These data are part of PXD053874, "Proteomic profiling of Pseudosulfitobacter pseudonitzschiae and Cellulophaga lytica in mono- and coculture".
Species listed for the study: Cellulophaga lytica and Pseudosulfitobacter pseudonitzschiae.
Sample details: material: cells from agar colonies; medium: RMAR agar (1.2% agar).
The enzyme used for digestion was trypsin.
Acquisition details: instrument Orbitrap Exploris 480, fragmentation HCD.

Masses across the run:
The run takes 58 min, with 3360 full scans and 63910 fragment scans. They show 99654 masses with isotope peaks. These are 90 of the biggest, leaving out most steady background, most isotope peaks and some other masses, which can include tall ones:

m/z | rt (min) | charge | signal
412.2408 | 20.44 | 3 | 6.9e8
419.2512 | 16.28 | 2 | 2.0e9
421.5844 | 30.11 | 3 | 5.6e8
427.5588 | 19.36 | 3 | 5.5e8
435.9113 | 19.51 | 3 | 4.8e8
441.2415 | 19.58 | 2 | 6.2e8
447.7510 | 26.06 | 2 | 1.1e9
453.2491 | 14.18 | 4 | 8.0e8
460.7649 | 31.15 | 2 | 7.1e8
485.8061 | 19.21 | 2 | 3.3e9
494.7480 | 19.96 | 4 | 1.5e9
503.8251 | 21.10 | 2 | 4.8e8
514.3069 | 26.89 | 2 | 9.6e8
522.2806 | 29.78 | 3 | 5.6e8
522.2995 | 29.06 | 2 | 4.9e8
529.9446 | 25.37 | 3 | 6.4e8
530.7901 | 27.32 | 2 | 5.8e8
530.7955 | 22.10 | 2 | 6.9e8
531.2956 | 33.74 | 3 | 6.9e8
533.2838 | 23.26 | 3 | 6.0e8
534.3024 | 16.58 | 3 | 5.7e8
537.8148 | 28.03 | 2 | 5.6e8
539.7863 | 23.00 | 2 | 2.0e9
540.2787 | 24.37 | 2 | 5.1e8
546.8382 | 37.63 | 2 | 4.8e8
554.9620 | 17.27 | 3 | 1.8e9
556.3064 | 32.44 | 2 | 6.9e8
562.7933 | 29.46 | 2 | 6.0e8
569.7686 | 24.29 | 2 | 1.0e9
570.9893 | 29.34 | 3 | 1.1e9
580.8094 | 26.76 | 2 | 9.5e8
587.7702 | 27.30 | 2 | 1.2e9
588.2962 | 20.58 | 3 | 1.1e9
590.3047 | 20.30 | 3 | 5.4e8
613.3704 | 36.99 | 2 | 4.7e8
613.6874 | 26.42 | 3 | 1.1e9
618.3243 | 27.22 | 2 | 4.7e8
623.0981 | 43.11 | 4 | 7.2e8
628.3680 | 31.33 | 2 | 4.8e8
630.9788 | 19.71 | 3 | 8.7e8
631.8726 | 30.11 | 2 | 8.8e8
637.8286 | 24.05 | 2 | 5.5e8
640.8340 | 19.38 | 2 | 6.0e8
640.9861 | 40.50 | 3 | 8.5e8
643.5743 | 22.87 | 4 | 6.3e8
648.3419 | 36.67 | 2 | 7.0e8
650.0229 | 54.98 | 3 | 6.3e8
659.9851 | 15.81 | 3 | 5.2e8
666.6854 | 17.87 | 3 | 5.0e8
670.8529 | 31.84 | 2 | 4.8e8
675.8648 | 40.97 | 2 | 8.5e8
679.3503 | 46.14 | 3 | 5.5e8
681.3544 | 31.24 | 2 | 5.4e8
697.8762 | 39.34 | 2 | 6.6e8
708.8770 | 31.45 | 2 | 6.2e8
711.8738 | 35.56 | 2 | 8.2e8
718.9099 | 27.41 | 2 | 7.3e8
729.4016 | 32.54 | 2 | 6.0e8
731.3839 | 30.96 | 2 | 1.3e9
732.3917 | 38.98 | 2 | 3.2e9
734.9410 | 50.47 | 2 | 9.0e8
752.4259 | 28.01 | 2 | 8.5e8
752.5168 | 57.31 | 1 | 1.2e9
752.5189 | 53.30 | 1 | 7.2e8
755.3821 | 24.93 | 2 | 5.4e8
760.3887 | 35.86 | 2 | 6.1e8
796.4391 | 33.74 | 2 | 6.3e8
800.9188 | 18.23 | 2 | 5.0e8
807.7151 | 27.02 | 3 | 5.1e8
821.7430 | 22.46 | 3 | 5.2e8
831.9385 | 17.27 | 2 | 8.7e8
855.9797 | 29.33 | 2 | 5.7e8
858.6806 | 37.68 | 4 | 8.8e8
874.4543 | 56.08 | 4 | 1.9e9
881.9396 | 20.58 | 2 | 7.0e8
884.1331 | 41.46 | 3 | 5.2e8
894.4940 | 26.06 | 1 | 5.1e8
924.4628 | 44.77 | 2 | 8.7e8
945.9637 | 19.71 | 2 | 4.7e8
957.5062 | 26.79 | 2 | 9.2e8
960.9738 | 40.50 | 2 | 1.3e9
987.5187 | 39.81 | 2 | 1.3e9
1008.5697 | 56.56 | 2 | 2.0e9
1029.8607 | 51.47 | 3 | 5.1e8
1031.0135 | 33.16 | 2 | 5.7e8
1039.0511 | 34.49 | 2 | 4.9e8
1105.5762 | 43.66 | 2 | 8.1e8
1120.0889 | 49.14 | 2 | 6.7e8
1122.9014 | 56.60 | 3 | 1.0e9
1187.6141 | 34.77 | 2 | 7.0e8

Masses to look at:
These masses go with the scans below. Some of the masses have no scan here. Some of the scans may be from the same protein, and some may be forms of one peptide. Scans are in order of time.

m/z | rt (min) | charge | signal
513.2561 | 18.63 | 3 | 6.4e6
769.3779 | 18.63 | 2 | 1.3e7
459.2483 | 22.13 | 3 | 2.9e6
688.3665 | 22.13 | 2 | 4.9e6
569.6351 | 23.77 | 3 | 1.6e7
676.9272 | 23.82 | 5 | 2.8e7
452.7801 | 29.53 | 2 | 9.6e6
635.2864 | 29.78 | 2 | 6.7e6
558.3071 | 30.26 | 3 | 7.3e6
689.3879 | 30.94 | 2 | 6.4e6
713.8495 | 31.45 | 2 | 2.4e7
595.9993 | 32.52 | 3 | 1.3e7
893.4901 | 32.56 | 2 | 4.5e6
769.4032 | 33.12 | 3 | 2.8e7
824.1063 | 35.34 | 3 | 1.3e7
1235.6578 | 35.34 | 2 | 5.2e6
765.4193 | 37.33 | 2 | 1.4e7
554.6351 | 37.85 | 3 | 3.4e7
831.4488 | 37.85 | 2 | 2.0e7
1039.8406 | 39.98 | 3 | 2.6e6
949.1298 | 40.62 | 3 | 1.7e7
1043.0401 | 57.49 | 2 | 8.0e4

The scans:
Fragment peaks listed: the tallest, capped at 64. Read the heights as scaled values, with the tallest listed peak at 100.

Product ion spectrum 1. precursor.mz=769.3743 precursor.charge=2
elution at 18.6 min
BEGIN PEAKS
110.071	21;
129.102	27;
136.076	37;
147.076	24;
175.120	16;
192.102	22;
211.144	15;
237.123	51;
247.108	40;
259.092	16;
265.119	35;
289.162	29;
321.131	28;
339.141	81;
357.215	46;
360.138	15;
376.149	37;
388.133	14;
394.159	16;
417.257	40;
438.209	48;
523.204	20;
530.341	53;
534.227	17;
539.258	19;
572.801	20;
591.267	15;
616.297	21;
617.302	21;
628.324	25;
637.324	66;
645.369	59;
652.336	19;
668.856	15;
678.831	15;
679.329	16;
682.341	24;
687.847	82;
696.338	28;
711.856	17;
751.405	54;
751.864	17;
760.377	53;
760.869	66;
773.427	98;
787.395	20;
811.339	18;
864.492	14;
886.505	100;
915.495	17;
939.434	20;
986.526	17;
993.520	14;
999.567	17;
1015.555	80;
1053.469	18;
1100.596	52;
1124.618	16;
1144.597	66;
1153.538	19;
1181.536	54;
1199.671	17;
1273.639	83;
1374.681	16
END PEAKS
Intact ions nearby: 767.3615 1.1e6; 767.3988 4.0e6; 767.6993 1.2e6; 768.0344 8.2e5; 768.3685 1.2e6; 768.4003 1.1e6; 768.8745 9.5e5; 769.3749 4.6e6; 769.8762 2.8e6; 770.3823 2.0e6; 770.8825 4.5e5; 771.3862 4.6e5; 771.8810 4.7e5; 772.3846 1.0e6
Identified fragments: 136.076 imm Y, 175.120 y_1, 237.123 a_2, 247.108 b_2-H2O, 259.092 internal EE, 265.119 b_2, 289.162 y_2, 357.215 internal DIK, 360.138 internal TEE, 376.149 b_3-H2O, 388.133 internal EEE, 394.159 b_3, 417.257 y_3, 523.204 b_4, 530.341 y_4, 572.801 y_9^2, 616.297 b_10-H2O^2, 628.324 y_10-H2O^2, 637.324 y_10^2, 645.369 y_5, 679.329 y_11-NH3^2, 687.847 y_11^2, 760.377 parent-H2O^2, 760.869 parent-NH3^2, 773.427 y_6, 886.505 y_7, 1015.555 y_8, 1144.597 y_9, 1273.639 y_10, 1374.681 y_11
Potential peptides: {"YTEEELQDIKNR": 0.90}

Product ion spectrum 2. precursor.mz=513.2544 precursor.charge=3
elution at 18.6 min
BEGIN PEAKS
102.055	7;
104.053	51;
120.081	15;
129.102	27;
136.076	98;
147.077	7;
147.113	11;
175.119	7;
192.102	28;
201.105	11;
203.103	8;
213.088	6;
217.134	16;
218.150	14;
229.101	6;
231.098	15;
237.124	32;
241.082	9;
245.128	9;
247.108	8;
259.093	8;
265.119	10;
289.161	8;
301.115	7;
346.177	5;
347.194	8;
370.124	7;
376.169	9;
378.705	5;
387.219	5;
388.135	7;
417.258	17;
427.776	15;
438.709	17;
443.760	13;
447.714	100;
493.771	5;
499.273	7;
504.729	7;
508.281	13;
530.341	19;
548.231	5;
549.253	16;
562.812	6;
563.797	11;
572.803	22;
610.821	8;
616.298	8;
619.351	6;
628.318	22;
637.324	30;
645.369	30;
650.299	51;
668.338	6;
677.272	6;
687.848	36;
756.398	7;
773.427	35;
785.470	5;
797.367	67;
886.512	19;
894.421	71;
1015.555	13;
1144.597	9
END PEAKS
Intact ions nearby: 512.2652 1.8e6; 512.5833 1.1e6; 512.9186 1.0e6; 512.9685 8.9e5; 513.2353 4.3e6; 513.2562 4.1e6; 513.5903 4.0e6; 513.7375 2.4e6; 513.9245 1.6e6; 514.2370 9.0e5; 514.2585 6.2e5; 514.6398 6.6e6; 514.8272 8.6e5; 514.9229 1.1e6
Same neutral mass as scan 1, at another charge and at about the same time. Recurring here: that scan's y_5, y_6, y_7, y_8, y_9, y_9^2, y_10^2 and y_11^2.
Identified fragments: 102.055 imm E, 136.076 imm Y, 175.119 y_1, 203.103 internal TE-CO, 213.088 internal TE-H2O, 231.098 internal TE, 237.124 a_2, 241.082 internal EE-H2O, 247.108 b_2-H2O, 259.093 internal EE, 265.119 b_2, 289.161 y_2, 370.124 internal EEE-H2O, 378.705 y_6-NH3^2, 387.219 y_6^2, 388.135 internal EEE, 417.258 y_3, 443.760 y_7^2, 499.273 y_8-H2O^2, 508.281 y_8^2, 530.341 y_4, 563.797 y_9-H2O^2, 572.803 y_9^2, 616.298 b_10-H2O^2, 628.318 y_10-H2O^2, 637.324 y_10^2, 645.369 y_5, 687.848 y_11^2, 756.398 y_6-NH3, 773.427 y_6, 886.512 y_7, 1015.555 y_8, 1144.597 y_9
Potential peptides: {"YTEEELQDIKNR": 0.99}
Likely also present: MPFTSDEAK, 2+, precursor 513.24. Ions: 147.113 y_1, 218.150 y_2, 229.101 b_2, 347.194 y_3, 376.169 b_3, 549.253 y_5, 650.299 y_6, 797.367 y_7, 894.421 y_8

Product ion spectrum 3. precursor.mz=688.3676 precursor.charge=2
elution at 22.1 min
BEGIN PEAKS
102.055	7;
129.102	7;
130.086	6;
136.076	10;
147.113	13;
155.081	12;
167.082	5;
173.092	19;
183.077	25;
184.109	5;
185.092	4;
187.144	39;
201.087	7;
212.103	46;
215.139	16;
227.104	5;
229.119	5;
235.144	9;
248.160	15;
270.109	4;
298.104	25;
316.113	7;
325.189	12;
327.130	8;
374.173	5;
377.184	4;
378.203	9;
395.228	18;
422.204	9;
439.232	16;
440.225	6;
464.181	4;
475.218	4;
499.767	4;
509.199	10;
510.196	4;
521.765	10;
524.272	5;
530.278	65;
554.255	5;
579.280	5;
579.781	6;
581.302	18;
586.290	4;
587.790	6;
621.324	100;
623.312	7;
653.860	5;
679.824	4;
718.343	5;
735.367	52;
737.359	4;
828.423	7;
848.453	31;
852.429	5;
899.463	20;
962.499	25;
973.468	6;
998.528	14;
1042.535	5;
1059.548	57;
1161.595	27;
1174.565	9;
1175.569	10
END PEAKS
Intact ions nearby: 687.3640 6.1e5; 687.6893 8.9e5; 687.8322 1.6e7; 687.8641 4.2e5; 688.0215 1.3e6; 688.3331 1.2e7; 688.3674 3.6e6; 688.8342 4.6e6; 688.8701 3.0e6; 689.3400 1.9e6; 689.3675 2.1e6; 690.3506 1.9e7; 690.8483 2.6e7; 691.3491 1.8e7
Identified fragments: 102.055 imm E, 129.102 y_1-H2O, 130.086 y_1-NH3, 136.076 imm Y, 147.113 y_1, 187.144 a_2, 215.139 b_2, 378.203 b_3, 439.232 y_3-H2O, 499.767 y_8^2, 581.302 y_9^2, 586.290 y_4, 828.423 y_6, 899.463 y_7, 998.528 y_8, 1161.595 y_9
Potential peptides: {"TIYVANKEFYK": 0.99}

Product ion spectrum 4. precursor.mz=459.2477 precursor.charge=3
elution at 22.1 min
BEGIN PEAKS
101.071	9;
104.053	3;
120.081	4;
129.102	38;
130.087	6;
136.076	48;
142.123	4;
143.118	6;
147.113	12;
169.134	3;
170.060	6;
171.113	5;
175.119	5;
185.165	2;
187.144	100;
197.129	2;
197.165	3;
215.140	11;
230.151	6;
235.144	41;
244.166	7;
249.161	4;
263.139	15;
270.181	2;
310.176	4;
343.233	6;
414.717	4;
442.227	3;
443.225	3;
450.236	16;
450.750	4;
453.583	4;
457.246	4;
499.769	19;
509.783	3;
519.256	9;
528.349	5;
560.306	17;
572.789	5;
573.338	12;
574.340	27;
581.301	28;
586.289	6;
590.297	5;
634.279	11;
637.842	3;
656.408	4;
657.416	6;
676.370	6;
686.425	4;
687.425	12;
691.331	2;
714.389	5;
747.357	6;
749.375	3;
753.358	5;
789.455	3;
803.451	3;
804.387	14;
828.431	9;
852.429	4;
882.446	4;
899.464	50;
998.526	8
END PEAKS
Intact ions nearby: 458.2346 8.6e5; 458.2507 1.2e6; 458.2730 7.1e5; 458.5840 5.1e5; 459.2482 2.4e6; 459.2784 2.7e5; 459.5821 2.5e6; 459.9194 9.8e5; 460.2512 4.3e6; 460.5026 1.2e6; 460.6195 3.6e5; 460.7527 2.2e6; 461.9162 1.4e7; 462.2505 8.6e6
The same neutral mass as scan 3, at another charge and at about the same time. The peaks in common include that scan's b_2, y_1, y_4, y_6, y_7, y_8, y_8^2 and y_9^2.
Identified fragments: 120.081 imm F, 129.102 y_1-H2O, 130.087 y_1-NH3, 136.076 imm Y, 143.118 internal VA-CO, 147.113 y_1, 171.113 internal VA, 187.144 a_2, 197.129 b_2-H2O, 215.140 b_2, 235.144 internal YV-CO, 263.139 internal YV, 310.176 y_2, 414.717 y_6^2, 443.225 internal ANKE, 450.236 y_7^2, 457.246 y_3, 499.769 y_8^2, 519.256 internal NKEF, 572.789 y_9-NH3^2, 581.301 y_9^2, 586.289 y_4, 637.842 y_10^2, 714.389 y_5, 828.431 y_6, 882.446 y_7-NH3, 899.464 y_7, 998.526 y_8
Potential peptides: {"TIYVANKEFYK": 0.99}

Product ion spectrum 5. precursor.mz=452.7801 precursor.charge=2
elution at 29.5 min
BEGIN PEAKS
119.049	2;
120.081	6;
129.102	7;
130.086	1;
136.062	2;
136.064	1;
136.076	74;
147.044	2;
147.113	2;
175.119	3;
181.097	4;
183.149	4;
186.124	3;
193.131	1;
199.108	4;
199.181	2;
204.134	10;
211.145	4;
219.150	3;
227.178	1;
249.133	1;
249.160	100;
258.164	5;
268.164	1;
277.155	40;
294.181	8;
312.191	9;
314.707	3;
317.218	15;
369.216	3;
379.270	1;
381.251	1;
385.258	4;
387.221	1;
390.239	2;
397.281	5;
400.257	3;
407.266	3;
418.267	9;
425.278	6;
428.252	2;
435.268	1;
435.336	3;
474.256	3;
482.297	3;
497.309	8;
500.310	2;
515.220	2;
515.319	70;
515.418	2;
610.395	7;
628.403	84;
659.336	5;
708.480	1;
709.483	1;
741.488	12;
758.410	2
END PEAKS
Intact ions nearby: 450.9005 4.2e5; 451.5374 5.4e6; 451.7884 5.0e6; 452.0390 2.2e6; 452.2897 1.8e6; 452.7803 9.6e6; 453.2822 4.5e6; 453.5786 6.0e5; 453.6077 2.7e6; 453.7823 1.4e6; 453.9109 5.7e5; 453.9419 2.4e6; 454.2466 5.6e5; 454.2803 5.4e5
Identified fragments: 129.102 y_1-H2O, 130.086 y_1-NH3, 136.076 imm Y, 147.113 y_1, 181.097 internal PT-H2O, 183.149 internal LP-CO, 186.124 y_2-H2O, 199.108 internal PT, 204.134 y_2, 211.145 internal LP, 249.160 a_2, 258.164 y_5^2, 277.155 b_2, 294.181 internal LPT-H2O, 312.191 internal LPT, 314.707 y_6^2, 317.218 y_3, 369.216 internal PTIG, 390.239 b_3, 400.257 y_4-H2O, 418.267 y_4, 425.278 internal ILPT, 497.309 y_5-H2O, 515.319 y_5, 610.395 y_6-H2O, 628.403 y_6, 741.488 y_7
Potential peptides: {"YILPTIGK": 0.99}

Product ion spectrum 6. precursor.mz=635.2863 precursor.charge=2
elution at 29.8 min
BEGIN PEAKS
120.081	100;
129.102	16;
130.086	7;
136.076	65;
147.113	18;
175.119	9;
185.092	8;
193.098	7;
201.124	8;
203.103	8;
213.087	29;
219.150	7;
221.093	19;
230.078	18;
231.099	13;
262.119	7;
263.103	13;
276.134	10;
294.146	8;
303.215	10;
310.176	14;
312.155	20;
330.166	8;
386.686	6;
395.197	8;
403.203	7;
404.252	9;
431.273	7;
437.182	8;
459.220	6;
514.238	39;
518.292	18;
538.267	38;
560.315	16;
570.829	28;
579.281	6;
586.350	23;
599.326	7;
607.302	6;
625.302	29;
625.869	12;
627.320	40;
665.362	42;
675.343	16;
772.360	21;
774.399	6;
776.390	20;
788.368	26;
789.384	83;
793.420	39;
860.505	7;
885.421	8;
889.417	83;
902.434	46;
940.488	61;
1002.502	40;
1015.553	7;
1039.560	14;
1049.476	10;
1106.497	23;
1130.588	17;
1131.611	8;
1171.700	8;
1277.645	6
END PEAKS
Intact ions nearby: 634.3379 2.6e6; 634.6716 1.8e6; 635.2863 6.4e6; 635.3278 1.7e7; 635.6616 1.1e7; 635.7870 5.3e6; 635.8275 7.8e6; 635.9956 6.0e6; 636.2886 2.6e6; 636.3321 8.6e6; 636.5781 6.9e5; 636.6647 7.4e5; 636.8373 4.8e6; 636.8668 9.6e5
Identified fragments: 120.081 imm F, 129.102 y_1-H2O, 130.086 y_1-NH3, 136.076 imm Y, 147.113 y_1, 193.098 a_2, 221.093 b_2, 310.176 y_2, 538.267 y_4, 625.302 y_5, 788.368 y_6, 1049.476 y_8, 1106.497 y_9
Potential peptides: {"YGFNYSPMYK": 0.99}

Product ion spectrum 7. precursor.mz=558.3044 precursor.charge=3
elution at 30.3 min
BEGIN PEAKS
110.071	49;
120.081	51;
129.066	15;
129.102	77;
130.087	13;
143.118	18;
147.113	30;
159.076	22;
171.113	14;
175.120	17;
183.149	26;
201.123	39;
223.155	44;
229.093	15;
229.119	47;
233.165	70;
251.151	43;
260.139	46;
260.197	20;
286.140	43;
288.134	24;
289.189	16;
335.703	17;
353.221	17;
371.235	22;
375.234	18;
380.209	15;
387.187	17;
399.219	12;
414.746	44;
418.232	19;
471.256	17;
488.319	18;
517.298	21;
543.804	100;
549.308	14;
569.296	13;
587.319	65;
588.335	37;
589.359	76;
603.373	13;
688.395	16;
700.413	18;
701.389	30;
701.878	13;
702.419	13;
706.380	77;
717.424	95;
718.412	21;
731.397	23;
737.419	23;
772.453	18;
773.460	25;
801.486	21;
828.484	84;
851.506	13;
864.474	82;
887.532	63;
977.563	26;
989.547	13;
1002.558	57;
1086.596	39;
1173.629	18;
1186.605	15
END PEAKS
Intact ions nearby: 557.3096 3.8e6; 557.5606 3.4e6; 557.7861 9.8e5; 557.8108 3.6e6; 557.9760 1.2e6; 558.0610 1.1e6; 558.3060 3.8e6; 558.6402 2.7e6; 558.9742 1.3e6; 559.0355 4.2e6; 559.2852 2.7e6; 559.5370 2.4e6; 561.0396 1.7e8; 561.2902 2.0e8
Identified fragments: 129.102 y_1-H2O, 130.087 y_1-NH3, 147.113 y_1, 159.076 b_2, 387.187 b_4, 543.804 y_10^2, 569.296 b_6-H2O, 587.319 y_11^2, 688.395 y_6, 801.486 y_7, 989.547 y_9, 1086.596 y_10, 1173.629 y_11
Potential peptides: {"TGLDISPGMLEVGKQK": 0.99}

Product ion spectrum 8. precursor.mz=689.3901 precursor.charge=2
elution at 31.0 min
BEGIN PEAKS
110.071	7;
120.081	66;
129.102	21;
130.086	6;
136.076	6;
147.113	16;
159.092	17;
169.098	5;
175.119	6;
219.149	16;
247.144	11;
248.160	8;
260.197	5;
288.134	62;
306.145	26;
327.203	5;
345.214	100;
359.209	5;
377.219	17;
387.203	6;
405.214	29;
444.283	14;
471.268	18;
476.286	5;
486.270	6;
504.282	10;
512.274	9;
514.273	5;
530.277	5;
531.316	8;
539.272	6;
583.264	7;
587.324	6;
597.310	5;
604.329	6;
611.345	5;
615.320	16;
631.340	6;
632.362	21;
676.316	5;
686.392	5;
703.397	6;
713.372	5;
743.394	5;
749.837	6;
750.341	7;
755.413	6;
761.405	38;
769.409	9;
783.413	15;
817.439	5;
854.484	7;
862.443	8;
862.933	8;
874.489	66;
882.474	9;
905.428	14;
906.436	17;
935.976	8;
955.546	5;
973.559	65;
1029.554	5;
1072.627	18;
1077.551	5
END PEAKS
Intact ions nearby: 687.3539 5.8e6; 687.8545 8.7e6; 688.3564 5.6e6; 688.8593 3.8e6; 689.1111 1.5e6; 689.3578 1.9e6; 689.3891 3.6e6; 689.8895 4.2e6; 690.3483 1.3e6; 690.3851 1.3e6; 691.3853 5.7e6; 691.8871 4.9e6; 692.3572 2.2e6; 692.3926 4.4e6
Identified fragments: 120.081 imm F, 129.102 y_1-H2O, 130.086 y_1-NH3, 147.113 y_1, 219.149 internal FV-CO, 247.144 internal FV, 248.160 y_2, 288.134 b_3-H2O, 306.145 b_3, 327.203 y_3-H2O, 345.214 y_3, 377.219 a_4, 387.203 b_4-H2O, 405.214 b_4, 444.283 y_4, 476.286 a_5, 486.270 b_5-H2O, 504.282 b_5, 531.316 y_5, 632.362 y_6, 743.394 y_7-H2O, 761.405 y_7, 874.489 y_8, 955.546 y_9-H2O, 973.559 y_9, 1072.627 y_10
Potential peptides: {"GTFVVLETSVPTK": 0.99}

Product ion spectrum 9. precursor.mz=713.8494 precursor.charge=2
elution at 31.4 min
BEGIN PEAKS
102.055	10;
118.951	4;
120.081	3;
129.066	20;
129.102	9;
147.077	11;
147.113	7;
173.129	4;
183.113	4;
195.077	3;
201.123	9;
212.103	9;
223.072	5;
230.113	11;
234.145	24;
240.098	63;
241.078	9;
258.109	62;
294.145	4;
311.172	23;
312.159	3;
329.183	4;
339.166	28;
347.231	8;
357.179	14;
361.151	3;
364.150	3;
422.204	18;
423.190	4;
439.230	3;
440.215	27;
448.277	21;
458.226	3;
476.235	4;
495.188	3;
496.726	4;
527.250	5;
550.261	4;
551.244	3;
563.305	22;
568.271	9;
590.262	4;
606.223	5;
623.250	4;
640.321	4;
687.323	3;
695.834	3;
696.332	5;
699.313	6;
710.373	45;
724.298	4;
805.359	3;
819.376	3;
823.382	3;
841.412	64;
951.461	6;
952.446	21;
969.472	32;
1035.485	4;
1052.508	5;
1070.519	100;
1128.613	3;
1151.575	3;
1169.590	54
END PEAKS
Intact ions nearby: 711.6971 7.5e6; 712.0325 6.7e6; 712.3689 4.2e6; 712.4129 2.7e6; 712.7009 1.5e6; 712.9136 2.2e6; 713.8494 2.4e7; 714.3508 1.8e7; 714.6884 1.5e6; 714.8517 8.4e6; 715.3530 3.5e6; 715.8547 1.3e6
Identified fragments: 102.055 a_1, 120.081 imm F, 129.102 y_1-H2O, 147.113 y_1, 173.129 internal VT-CO, 183.113 internal VT-H2O, 201.123 internal VT, 230.113 a_2, 234.145 y_2, 240.098 b_2-H2O, 258.109 b_2, 329.183 a_3, 339.166 b_3-H2O, 347.231 y_3, 357.179 b_3, 364.150 internal FDT, 440.215 b_4-H2O, 448.277 y_4, 458.226 b_4, 476.235 y_8-H2O^2, 495.188 internal MFDT, 527.250 y_9-NH3^2, 563.305 y_5, 568.271 b_5-H2O, 640.321 y_11-H2O^2, 699.313 b_6-H2O, 710.373 y_6, 841.412 y_7, 951.461 y_8-H2O, 952.446 y_8-NH3, 969.472 y_8, 1052.508 y_9-H2O, 1070.519 y_9, 1151.575 y_10-H2O, 1169.590 y_10
Potential peptides: {"EQVTQMFDTISK": 0.99}

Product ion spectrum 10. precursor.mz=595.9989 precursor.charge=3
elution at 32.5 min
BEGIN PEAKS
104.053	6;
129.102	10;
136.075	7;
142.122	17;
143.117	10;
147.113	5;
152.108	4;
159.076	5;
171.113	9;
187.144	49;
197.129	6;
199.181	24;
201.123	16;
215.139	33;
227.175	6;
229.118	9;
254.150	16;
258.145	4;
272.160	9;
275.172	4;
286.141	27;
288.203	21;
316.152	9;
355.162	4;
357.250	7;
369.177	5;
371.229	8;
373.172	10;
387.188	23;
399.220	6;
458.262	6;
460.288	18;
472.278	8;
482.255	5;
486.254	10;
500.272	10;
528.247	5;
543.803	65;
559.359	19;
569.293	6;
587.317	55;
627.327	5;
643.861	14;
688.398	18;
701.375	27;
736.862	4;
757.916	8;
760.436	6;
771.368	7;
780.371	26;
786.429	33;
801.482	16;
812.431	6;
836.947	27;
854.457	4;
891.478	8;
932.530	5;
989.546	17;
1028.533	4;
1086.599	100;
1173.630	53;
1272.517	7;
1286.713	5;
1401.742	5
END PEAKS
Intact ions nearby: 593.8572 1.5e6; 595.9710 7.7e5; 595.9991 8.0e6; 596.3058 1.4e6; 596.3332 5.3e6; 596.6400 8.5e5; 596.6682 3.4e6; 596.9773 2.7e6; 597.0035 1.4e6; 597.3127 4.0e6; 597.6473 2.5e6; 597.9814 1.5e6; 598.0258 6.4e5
Compared with scan 7, the neutral mass is about 113.08 Da heavier. The peaks in common include scan 7's y_1, y_6, y_7, y_9, y_10, y_10^2, y_11 and y_11^2. Shifted by that mass: that scan's b_2 to 272.160 (b_3 here), b_4 to 500.272 (b_5 here).
Identified fragments: 104.053 imm M, 129.102 y_1-H2O, 143.117 internal GL-CO, 147.113 y_1, 159.076 internal TG, 171.113 internal GL, 187.144 a_2, 197.129 b_2-H2O, 201.123 internal IS, 215.139 b_2, 229.118 internal LD, 254.150 b_3-H2O, 258.145 y_2-NH3, 272.160 b_3, 275.172 y_2, 286.141 internal GLD, 316.152 internal DIS, 387.188 internal TGLD, 460.288 y_4, 472.278 a_5, 500.272 b_5, 528.247 internal PGMLE, 543.803 y_10^2, 559.359 y_5, 587.317 y_11^2, 643.861 y_12^2, 688.398 y_6, 701.375 y_13^2, 757.916 y_14^2, 786.429 y_15^2, 801.482 y_7, 836.947 y_16^2, 854.457 b_9, 932.530 y_8, 989.546 y_9, 1086.599 y_10, 1173.630 y_11, 1286.713 y_12, 1401.742 y_13
Potential peptides: {"ITGLDISPGMLEVGKQK": 0.99}
Likely also present: IISGGTDNHMMLIDLR, 3+, precursor 595.97. Ions: 227.175 b_2, 288.203 y_2, 371.229 b_4, 760.436 y_6, 891.478 y_7, 1028.533 y_8

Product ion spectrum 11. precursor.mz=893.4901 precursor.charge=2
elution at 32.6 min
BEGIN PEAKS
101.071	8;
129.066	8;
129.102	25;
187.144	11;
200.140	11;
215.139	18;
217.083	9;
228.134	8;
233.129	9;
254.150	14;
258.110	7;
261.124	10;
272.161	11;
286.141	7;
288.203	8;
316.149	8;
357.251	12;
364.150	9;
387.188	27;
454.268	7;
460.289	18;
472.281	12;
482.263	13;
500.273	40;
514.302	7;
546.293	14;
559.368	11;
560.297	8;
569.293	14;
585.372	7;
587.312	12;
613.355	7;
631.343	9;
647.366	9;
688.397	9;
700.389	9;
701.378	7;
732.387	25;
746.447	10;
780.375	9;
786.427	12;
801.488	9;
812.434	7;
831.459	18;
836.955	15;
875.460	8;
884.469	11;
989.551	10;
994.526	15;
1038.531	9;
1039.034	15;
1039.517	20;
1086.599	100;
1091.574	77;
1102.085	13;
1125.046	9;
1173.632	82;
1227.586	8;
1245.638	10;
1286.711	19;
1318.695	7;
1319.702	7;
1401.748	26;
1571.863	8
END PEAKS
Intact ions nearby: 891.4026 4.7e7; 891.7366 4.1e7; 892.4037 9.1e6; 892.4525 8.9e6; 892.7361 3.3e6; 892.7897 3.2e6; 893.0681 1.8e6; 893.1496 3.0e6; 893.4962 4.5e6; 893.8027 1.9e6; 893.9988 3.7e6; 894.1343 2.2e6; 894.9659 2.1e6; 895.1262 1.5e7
The same neutral mass as scan 10, at another charge and at about the same time. Recurring here: that scan's y_10, y_11, y_11^2, y_12, y_13, y_13^2, y_15^2 and y_16^2.
Identified fragments: 101.071 imm Q, 129.102 y_1-H2O, 187.144 a_2, 215.139 b_2, 254.150 b_3-H2O, 272.161 b_3, 286.141 internal GLD, 316.149 internal DIS, 387.188 internal TGLD, 460.289 y_4, 472.281 a_5, 482.263 b_5-H2O, 500.273 b_5, 587.312 y_11^2, 613.355 b_6, 688.397 y_6, 700.389 b_7, 701.378 y_13^2, 786.427 y_15^2, 801.488 y_7, 836.955 y_16^2, 989.551 y_9, 1086.599 y_10, 1173.632 y_11, 1286.711 y_12, 1401.748 y_13, 1571.863 y_15
Potential peptides: {"ITGLDISPGMLEVGKQK": 0.90}
Likely also present: AKIELSSSAQTEINLPYVTATASGPK, 3+, precursor 892.81. Ions: 200.140 b_2, 631.343 y_7, 732.387 y_8, 831.459 y_9, 994.526 y_10, 1091.574 y_11, 1245.638 b_12, 1318.695 y_13

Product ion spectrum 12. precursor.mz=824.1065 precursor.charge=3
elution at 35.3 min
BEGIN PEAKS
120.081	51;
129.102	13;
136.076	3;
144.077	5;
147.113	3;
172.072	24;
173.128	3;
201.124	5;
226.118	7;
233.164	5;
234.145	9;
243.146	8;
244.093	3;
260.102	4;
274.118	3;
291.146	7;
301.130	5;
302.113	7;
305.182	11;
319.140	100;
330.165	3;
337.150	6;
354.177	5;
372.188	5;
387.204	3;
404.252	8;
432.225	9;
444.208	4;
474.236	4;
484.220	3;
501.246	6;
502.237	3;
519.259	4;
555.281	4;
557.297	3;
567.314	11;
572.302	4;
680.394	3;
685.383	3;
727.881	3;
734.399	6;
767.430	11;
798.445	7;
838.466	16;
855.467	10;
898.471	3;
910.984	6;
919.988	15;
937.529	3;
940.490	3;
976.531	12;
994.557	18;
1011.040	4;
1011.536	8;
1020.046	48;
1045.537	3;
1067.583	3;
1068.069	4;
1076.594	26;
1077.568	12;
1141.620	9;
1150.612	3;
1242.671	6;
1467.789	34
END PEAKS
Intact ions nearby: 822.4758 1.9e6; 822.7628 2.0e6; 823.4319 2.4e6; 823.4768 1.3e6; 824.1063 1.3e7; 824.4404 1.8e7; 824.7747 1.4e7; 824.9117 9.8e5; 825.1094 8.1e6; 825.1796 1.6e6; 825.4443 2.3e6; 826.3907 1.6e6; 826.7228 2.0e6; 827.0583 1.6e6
Identified fragments: 120.081 imm F, 129.102 y_1-H2O, 136.076 imm Y, 144.077 a_2, 147.113 y_1, 172.072 b_2, 173.128 internal IS-CO, 201.124 internal IS, 226.118 internal PQ, 234.145 y_2, 243.146 internal NK, 244.093 internal EN, 291.146 a_3, 301.130 b_3-H2O, 302.113 b_3-NH3, 305.182 y_3, 319.140 b_3, 330.165 internal SIE, 354.177 internal ENK-H2O, 372.188 internal ENK, 404.252 y_4, 432.225 b_4, 444.208 internal SIEN, 474.236 internal PQTF, 501.246 b_5-H2O, 519.259 b_5, 567.314 y_5, 680.394 y_6, 734.399 y_14^2, 767.430 y_7, 798.445 y_15^2, 838.466 y_8, 855.467 y_16^2, 910.984 y_17-H2O^2, 919.988 y_17^2, 937.529 y_9, 976.531 y_18^2, 994.557 y_10, 1011.040 y_19-H2O^2, 1011.536 y_19-NH3^2, 1020.046 y_19^2, 1067.583 y_20-H2O^2, 1068.069 y_20-NH3^2, 1076.594 y_20^2, 1141.620 y_11, 1242.671 y_12, 1467.789 y_14
Potential peptides: {"NGFISIENKPQTFGVASIYVASK": 0.99}

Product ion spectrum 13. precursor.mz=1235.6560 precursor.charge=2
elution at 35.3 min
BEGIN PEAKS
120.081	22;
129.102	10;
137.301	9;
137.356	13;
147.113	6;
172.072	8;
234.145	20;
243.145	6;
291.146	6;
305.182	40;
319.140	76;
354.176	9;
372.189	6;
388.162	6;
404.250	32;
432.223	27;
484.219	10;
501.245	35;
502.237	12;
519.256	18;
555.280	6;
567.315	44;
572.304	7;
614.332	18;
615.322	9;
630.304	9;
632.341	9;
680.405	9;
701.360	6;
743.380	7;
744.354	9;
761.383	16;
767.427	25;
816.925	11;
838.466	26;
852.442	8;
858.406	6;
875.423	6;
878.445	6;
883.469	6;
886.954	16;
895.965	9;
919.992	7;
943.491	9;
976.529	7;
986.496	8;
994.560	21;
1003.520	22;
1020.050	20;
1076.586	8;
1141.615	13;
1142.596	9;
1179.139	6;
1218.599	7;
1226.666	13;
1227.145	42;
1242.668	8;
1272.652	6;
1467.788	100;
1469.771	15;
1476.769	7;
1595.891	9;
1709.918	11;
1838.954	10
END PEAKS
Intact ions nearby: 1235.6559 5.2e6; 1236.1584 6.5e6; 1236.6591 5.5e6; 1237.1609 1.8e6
The same neutral mass as scan 12, at another charge and at about the same time. Shared peaks include that scan's y_10, y_11, y_12, y_14, y_17^2, y_18^2, y_19^2 and y_20^2.
Identified fragments: 120.081 imm F, 129.102 y_1-H2O, 147.113 y_1, 172.072 b_2, 234.145 y_2, 243.145 internal NK, 291.146 a_3, 305.182 y_3, 319.140 b_3, 354.176 internal ENK-H2O, 372.189 internal ENK, 404.250 y_4, 432.223 b_4, 501.245 b_5-H2O, 502.237 b_5-NH3, 519.256 b_5, 567.315 y_5, 614.332 b_6-H2O, 615.322 b_6-NH3, 632.341 b_6, 680.405 y_6, 743.380 b_7-H2O, 744.354 b_7-NH3, 761.383 b_7, 767.427 y_7, 816.925 b_15^2, 838.466 y_8, 852.442 b_16^2, 858.406 b_8-NH3, 875.423 b_8, 886.954 b_17-H2O^2, 895.965 b_17^2, 919.992 y_17^2, 943.491 b_18-H2O^2, 976.529 y_18^2, 986.496 b_9-NH3, 994.560 y_10, 1003.520 b_9, 1020.050 y_19^2, 1076.586 y_20^2, 1141.615 y_11, 1226.666 parent-H2O^2, 1227.145 parent-NH3^2, 1242.668 y_12, 1467.788 y_14, 1476.769 b_13, 1595.891 y_15, 1709.918 y_16, 1838.954 y_17
Potential peptides: {"NGFISIENKPQTFGVASIYVASK": 0.99}

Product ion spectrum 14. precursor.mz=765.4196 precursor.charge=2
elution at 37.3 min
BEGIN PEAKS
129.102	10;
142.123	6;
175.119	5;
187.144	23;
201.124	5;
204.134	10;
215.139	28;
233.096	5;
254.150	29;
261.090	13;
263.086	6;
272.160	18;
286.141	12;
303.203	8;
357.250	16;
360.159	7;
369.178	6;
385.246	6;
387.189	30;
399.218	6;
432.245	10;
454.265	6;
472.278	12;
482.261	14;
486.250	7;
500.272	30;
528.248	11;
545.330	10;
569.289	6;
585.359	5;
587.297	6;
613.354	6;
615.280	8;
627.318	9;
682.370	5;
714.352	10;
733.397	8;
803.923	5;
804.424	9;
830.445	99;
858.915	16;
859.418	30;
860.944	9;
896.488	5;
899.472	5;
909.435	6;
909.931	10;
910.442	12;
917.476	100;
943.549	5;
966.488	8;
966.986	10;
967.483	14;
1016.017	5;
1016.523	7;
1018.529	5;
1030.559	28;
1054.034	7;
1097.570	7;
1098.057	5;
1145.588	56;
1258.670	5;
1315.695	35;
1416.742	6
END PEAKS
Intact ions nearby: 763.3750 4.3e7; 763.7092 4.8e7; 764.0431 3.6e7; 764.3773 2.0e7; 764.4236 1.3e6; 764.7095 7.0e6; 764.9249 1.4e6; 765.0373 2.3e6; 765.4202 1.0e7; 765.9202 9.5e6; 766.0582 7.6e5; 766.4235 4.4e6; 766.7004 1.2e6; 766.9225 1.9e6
Relative to scan 11, the neutral mass is about 256.14 Da lighter. Recurring here: scan 11's b_2, b_3, b_5 and b_6. Moved by the same mass: scan 11's y_6 to 432.245 (y_4 here), y_9 to 733.397 (y_7 here), y_10 to 830.445 (y_8 here), y_11 to 917.476 (y_9 here), y_12 to 1030.559 (y_10 here).
Identified fragments: 129.102 y_1-H2O, 187.144 a_2, 201.124 internal IS, 204.134 y_2, 215.139 b_2, 254.150 b_3-H2O, 272.160 b_3, 286.141 internal GLD, 303.203 y_3, 357.250 a_4, 385.246 b_4, 387.189 internal TGLD, 432.245 y_4, 472.278 a_5, 482.261 b_5-H2O, 500.272 b_5, 528.248 internal PGMLE, 545.330 y_5, 585.359 a_6, 613.354 b_6, 627.318 internal PGMLEV, 733.397 y_7, 830.445 y_8, 899.472 y_9-H2O, 917.476 y_9, 1030.559 y_10, 1145.588 y_11, 1258.670 y_12, 1315.695 y_13, 1416.742 y_14
Potential peptides: {"ITGLDISPGMLEVGK": 0.99}

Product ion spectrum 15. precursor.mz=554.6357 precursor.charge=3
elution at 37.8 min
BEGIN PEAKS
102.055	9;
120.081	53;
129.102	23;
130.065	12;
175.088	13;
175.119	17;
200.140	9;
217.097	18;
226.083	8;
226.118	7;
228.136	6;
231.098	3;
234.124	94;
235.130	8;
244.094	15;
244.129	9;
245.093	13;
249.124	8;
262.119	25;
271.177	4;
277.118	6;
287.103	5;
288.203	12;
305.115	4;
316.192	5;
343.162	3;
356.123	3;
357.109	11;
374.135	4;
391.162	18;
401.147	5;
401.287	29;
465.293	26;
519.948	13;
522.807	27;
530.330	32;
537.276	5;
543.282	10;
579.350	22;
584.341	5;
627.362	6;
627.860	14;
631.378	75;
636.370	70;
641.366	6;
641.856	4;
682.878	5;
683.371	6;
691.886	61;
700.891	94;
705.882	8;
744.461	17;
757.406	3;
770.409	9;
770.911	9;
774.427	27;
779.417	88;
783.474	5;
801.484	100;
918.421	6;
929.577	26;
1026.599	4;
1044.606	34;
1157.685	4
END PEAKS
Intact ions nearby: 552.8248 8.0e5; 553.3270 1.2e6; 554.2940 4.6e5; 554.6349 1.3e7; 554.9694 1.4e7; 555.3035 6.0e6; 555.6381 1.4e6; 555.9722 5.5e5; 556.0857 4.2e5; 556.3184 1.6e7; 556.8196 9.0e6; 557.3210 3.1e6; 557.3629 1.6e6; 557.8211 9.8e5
Identified fragments: 102.055 imm E, 120.081 imm F, 175.119 y_1, 200.140 internal NL-CO, 226.083 internal EN-H2O, 228.136 internal NL, 231.098 internal TE, 234.124 a_2, 244.094 internal EN, 244.129 internal DK, 245.093 b_2-NH3, 249.124 internal FE-CO, 262.119 b_2, 271.177 y_2-NH3, 277.118 internal FE, 288.203 y_2, 316.192 y_5^2, 343.162 internal NLD, 374.135 b_3-NH3, 391.162 b_3, 401.287 y_3, 465.293 y_8^2, 522.807 y_9^2, 530.330 y_4, 579.350 y_10^2, 627.362 y_11-H2O^2, 627.860 y_11-NH3^2, 631.378 y_5, 636.370 y_11^2, 691.886 y_12-H2O^2, 700.891 y_12^2, 744.461 y_6, 774.427 y_13^2, 783.474 y_7-H2O, 801.484 y_7, 929.577 y_8, 1026.599 y_9-H2O, 1044.606 y_9, 1157.685 y_10
Potential peptides: {"NFENLDKGLTEILR": 0.99}

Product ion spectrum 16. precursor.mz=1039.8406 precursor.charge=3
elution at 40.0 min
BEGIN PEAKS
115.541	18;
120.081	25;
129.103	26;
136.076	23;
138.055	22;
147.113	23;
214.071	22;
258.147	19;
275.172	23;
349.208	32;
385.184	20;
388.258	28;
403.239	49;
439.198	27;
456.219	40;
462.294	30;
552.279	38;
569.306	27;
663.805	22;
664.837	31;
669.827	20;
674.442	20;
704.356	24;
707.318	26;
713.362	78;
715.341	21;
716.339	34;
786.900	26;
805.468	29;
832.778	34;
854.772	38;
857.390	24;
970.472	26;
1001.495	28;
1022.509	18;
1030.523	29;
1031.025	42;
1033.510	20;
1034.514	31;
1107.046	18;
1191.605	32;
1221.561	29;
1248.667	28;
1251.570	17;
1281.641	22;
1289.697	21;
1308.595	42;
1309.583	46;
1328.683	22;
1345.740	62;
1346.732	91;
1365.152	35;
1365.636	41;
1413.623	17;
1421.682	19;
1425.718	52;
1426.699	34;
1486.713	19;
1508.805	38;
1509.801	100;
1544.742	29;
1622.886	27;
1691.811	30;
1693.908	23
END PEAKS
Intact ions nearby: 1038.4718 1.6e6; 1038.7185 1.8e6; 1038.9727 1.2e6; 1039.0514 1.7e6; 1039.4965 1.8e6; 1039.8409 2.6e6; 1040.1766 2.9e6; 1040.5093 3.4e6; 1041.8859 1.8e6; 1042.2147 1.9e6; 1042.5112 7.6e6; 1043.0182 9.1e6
Identified fragments: 120.081 imm F, 129.103 y_1-H2O, 136.076 imm Y, 147.113 y_1, 258.147 y_2-NH3, 275.172 y_2, 388.258 y_3, 663.805 b_12-H2O^2, 664.837 y_11^2, 704.356 y_12-H2O^2, 707.318 b_13-H2O^2, 713.362 y_12^2, 716.339 b_13^2, 786.900 y_13^2, 857.390 b_7, 970.472 b_8, 1030.523 y_18^2, 1031.025 y_18^2 iso1, 1033.510 parent-H2O^3, 1191.605 y_10, 1251.570 b_22^2, 1308.595 b_23^2, 1328.683 y_11, 1365.152 b_24^2, 1413.623 b_13-H2O, 1421.682 b_25^2, 1425.718 y_12, 1544.742 b_14, 1691.811 b_15
Potential peptides: {"DRTAYSYLSESASIFPHGEEFNNILQK selected as M+1": 0.90}

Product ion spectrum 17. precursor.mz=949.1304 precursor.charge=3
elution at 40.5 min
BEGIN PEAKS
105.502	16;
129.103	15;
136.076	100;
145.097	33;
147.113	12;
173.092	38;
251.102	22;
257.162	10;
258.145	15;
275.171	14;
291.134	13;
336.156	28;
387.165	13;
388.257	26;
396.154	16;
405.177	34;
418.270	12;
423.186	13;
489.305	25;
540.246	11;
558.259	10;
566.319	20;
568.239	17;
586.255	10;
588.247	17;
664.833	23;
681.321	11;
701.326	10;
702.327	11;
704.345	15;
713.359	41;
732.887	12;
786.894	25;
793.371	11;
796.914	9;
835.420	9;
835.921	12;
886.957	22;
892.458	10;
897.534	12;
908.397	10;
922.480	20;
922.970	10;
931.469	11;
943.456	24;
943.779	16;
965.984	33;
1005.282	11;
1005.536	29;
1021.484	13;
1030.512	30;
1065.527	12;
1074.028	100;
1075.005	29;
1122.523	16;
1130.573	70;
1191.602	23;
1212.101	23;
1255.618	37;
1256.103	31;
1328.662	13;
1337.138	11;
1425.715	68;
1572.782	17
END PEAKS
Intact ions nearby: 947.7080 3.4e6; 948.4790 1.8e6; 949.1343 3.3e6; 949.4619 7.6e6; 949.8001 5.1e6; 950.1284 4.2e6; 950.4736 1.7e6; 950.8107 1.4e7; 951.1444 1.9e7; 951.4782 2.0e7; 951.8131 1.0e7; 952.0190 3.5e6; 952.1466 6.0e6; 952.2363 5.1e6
Identified fragments: 129.103 y_1-H2O, 136.076 imm Y, 145.097 a_2, 147.113 y_1, 173.092 b_2, 251.102 internal YS, 257.162 y_2-H2O, 258.145 y_2-NH3, 275.171 y_2, 336.156 b_3, 388.257 y_3, 405.177 b_4-H2O, 423.186 b_4, 558.259 a_5, 568.239 b_5-H2O, 586.255 b_5, 664.833 y_11^2, 681.321 b_6-H2O, 713.359 y_12^2, 786.894 y_13^2, 886.957 y_15^2, 922.480 y_16^2, 943.456 parent-NH3^3, 965.984 y_17^2, 1005.536 y_8, 1030.512 y_18^2, 1074.028 y_19^2, 1130.573 y_20^2, 1191.602 y_10, 1212.101 y_21^2, 1255.618 y_22^2, 1328.662 y_11, 1337.138 y_23^2, 1425.715 y_12, 1572.782 y_13
Potential peptides: {"TAYSYLSESASIFPHGEEFNNILQK": 0.99}

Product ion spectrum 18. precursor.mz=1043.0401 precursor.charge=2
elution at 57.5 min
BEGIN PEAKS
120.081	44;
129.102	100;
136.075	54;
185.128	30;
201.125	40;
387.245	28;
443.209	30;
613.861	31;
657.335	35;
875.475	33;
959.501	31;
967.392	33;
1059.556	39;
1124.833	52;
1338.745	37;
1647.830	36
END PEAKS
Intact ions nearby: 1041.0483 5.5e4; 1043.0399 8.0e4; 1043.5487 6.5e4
Identified fragments: nothing assigned
Potential peptides: none found

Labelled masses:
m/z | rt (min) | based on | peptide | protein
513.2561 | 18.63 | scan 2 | YTEEELQDIKNR | DUF4442 domain-containing protein (F0RH95)
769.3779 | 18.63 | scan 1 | YTEEELQDIKNR | DUF4442 domain-containing protein (F0RH95)
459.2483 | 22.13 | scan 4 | TIYVANKEFYK | DUF4442 domain-containing protein (F0RH95)
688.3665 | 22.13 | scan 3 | TIYVANKEFYK | DUF4442 domain-containing protein (F0RH95)
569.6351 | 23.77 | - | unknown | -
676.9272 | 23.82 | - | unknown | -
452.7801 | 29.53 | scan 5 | YILPTIGK | menG
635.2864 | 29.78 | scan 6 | YGFNYSPMYK | DUF4442 domain-containing protein (F0RH95)
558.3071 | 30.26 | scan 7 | TGLDISPGMLEVGKQK | menG
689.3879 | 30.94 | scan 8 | GTFVVLETSVPTK | menG
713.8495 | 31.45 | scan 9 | EQVTQMFDTISK | menG
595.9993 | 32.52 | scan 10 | ITGLDISPGMLEVGKQK | menG
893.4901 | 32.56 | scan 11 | ITGLDISPGMLEVGKQK | menG
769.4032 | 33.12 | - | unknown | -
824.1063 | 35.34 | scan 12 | NGFISIENKPQTFGVASIYVASK | menG
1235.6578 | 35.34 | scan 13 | NGFISIENKPQTFGVASIYVASK | menG
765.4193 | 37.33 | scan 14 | ITGLDISPGMLEVGK | menG
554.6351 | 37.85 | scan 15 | NFENLDKGLTEILR | menG
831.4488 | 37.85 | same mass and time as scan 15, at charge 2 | NFENLDKGLTEILR | menG
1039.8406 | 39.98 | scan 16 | DRTAYSYLSESASIFPHGEEFNNILQK selected as M+1 | menG
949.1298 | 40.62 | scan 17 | TAYSYLSESASIFPHGEEFNNILQK | menG
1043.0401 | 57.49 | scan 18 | unknown | -

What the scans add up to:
- Scans 1, 2, 3, 4 and 6: 3 peptides of DUF4442 domain-containing protein (Celly_1308, F0RH95). These scans cover residues 17-26, 109-120 and 150-160 of its 171 residues.
- Scans 5, 7, 8, 9, 10, 11, 12, 13, 14, 15, 16 and 17: 10 peptides of Demethylmenaquinone methyltransferase (menG, F0RB79). These scans cover residues 17-28, 83-99, 137-150, 156-168, 181-188 and 193-242 of its 242 residues.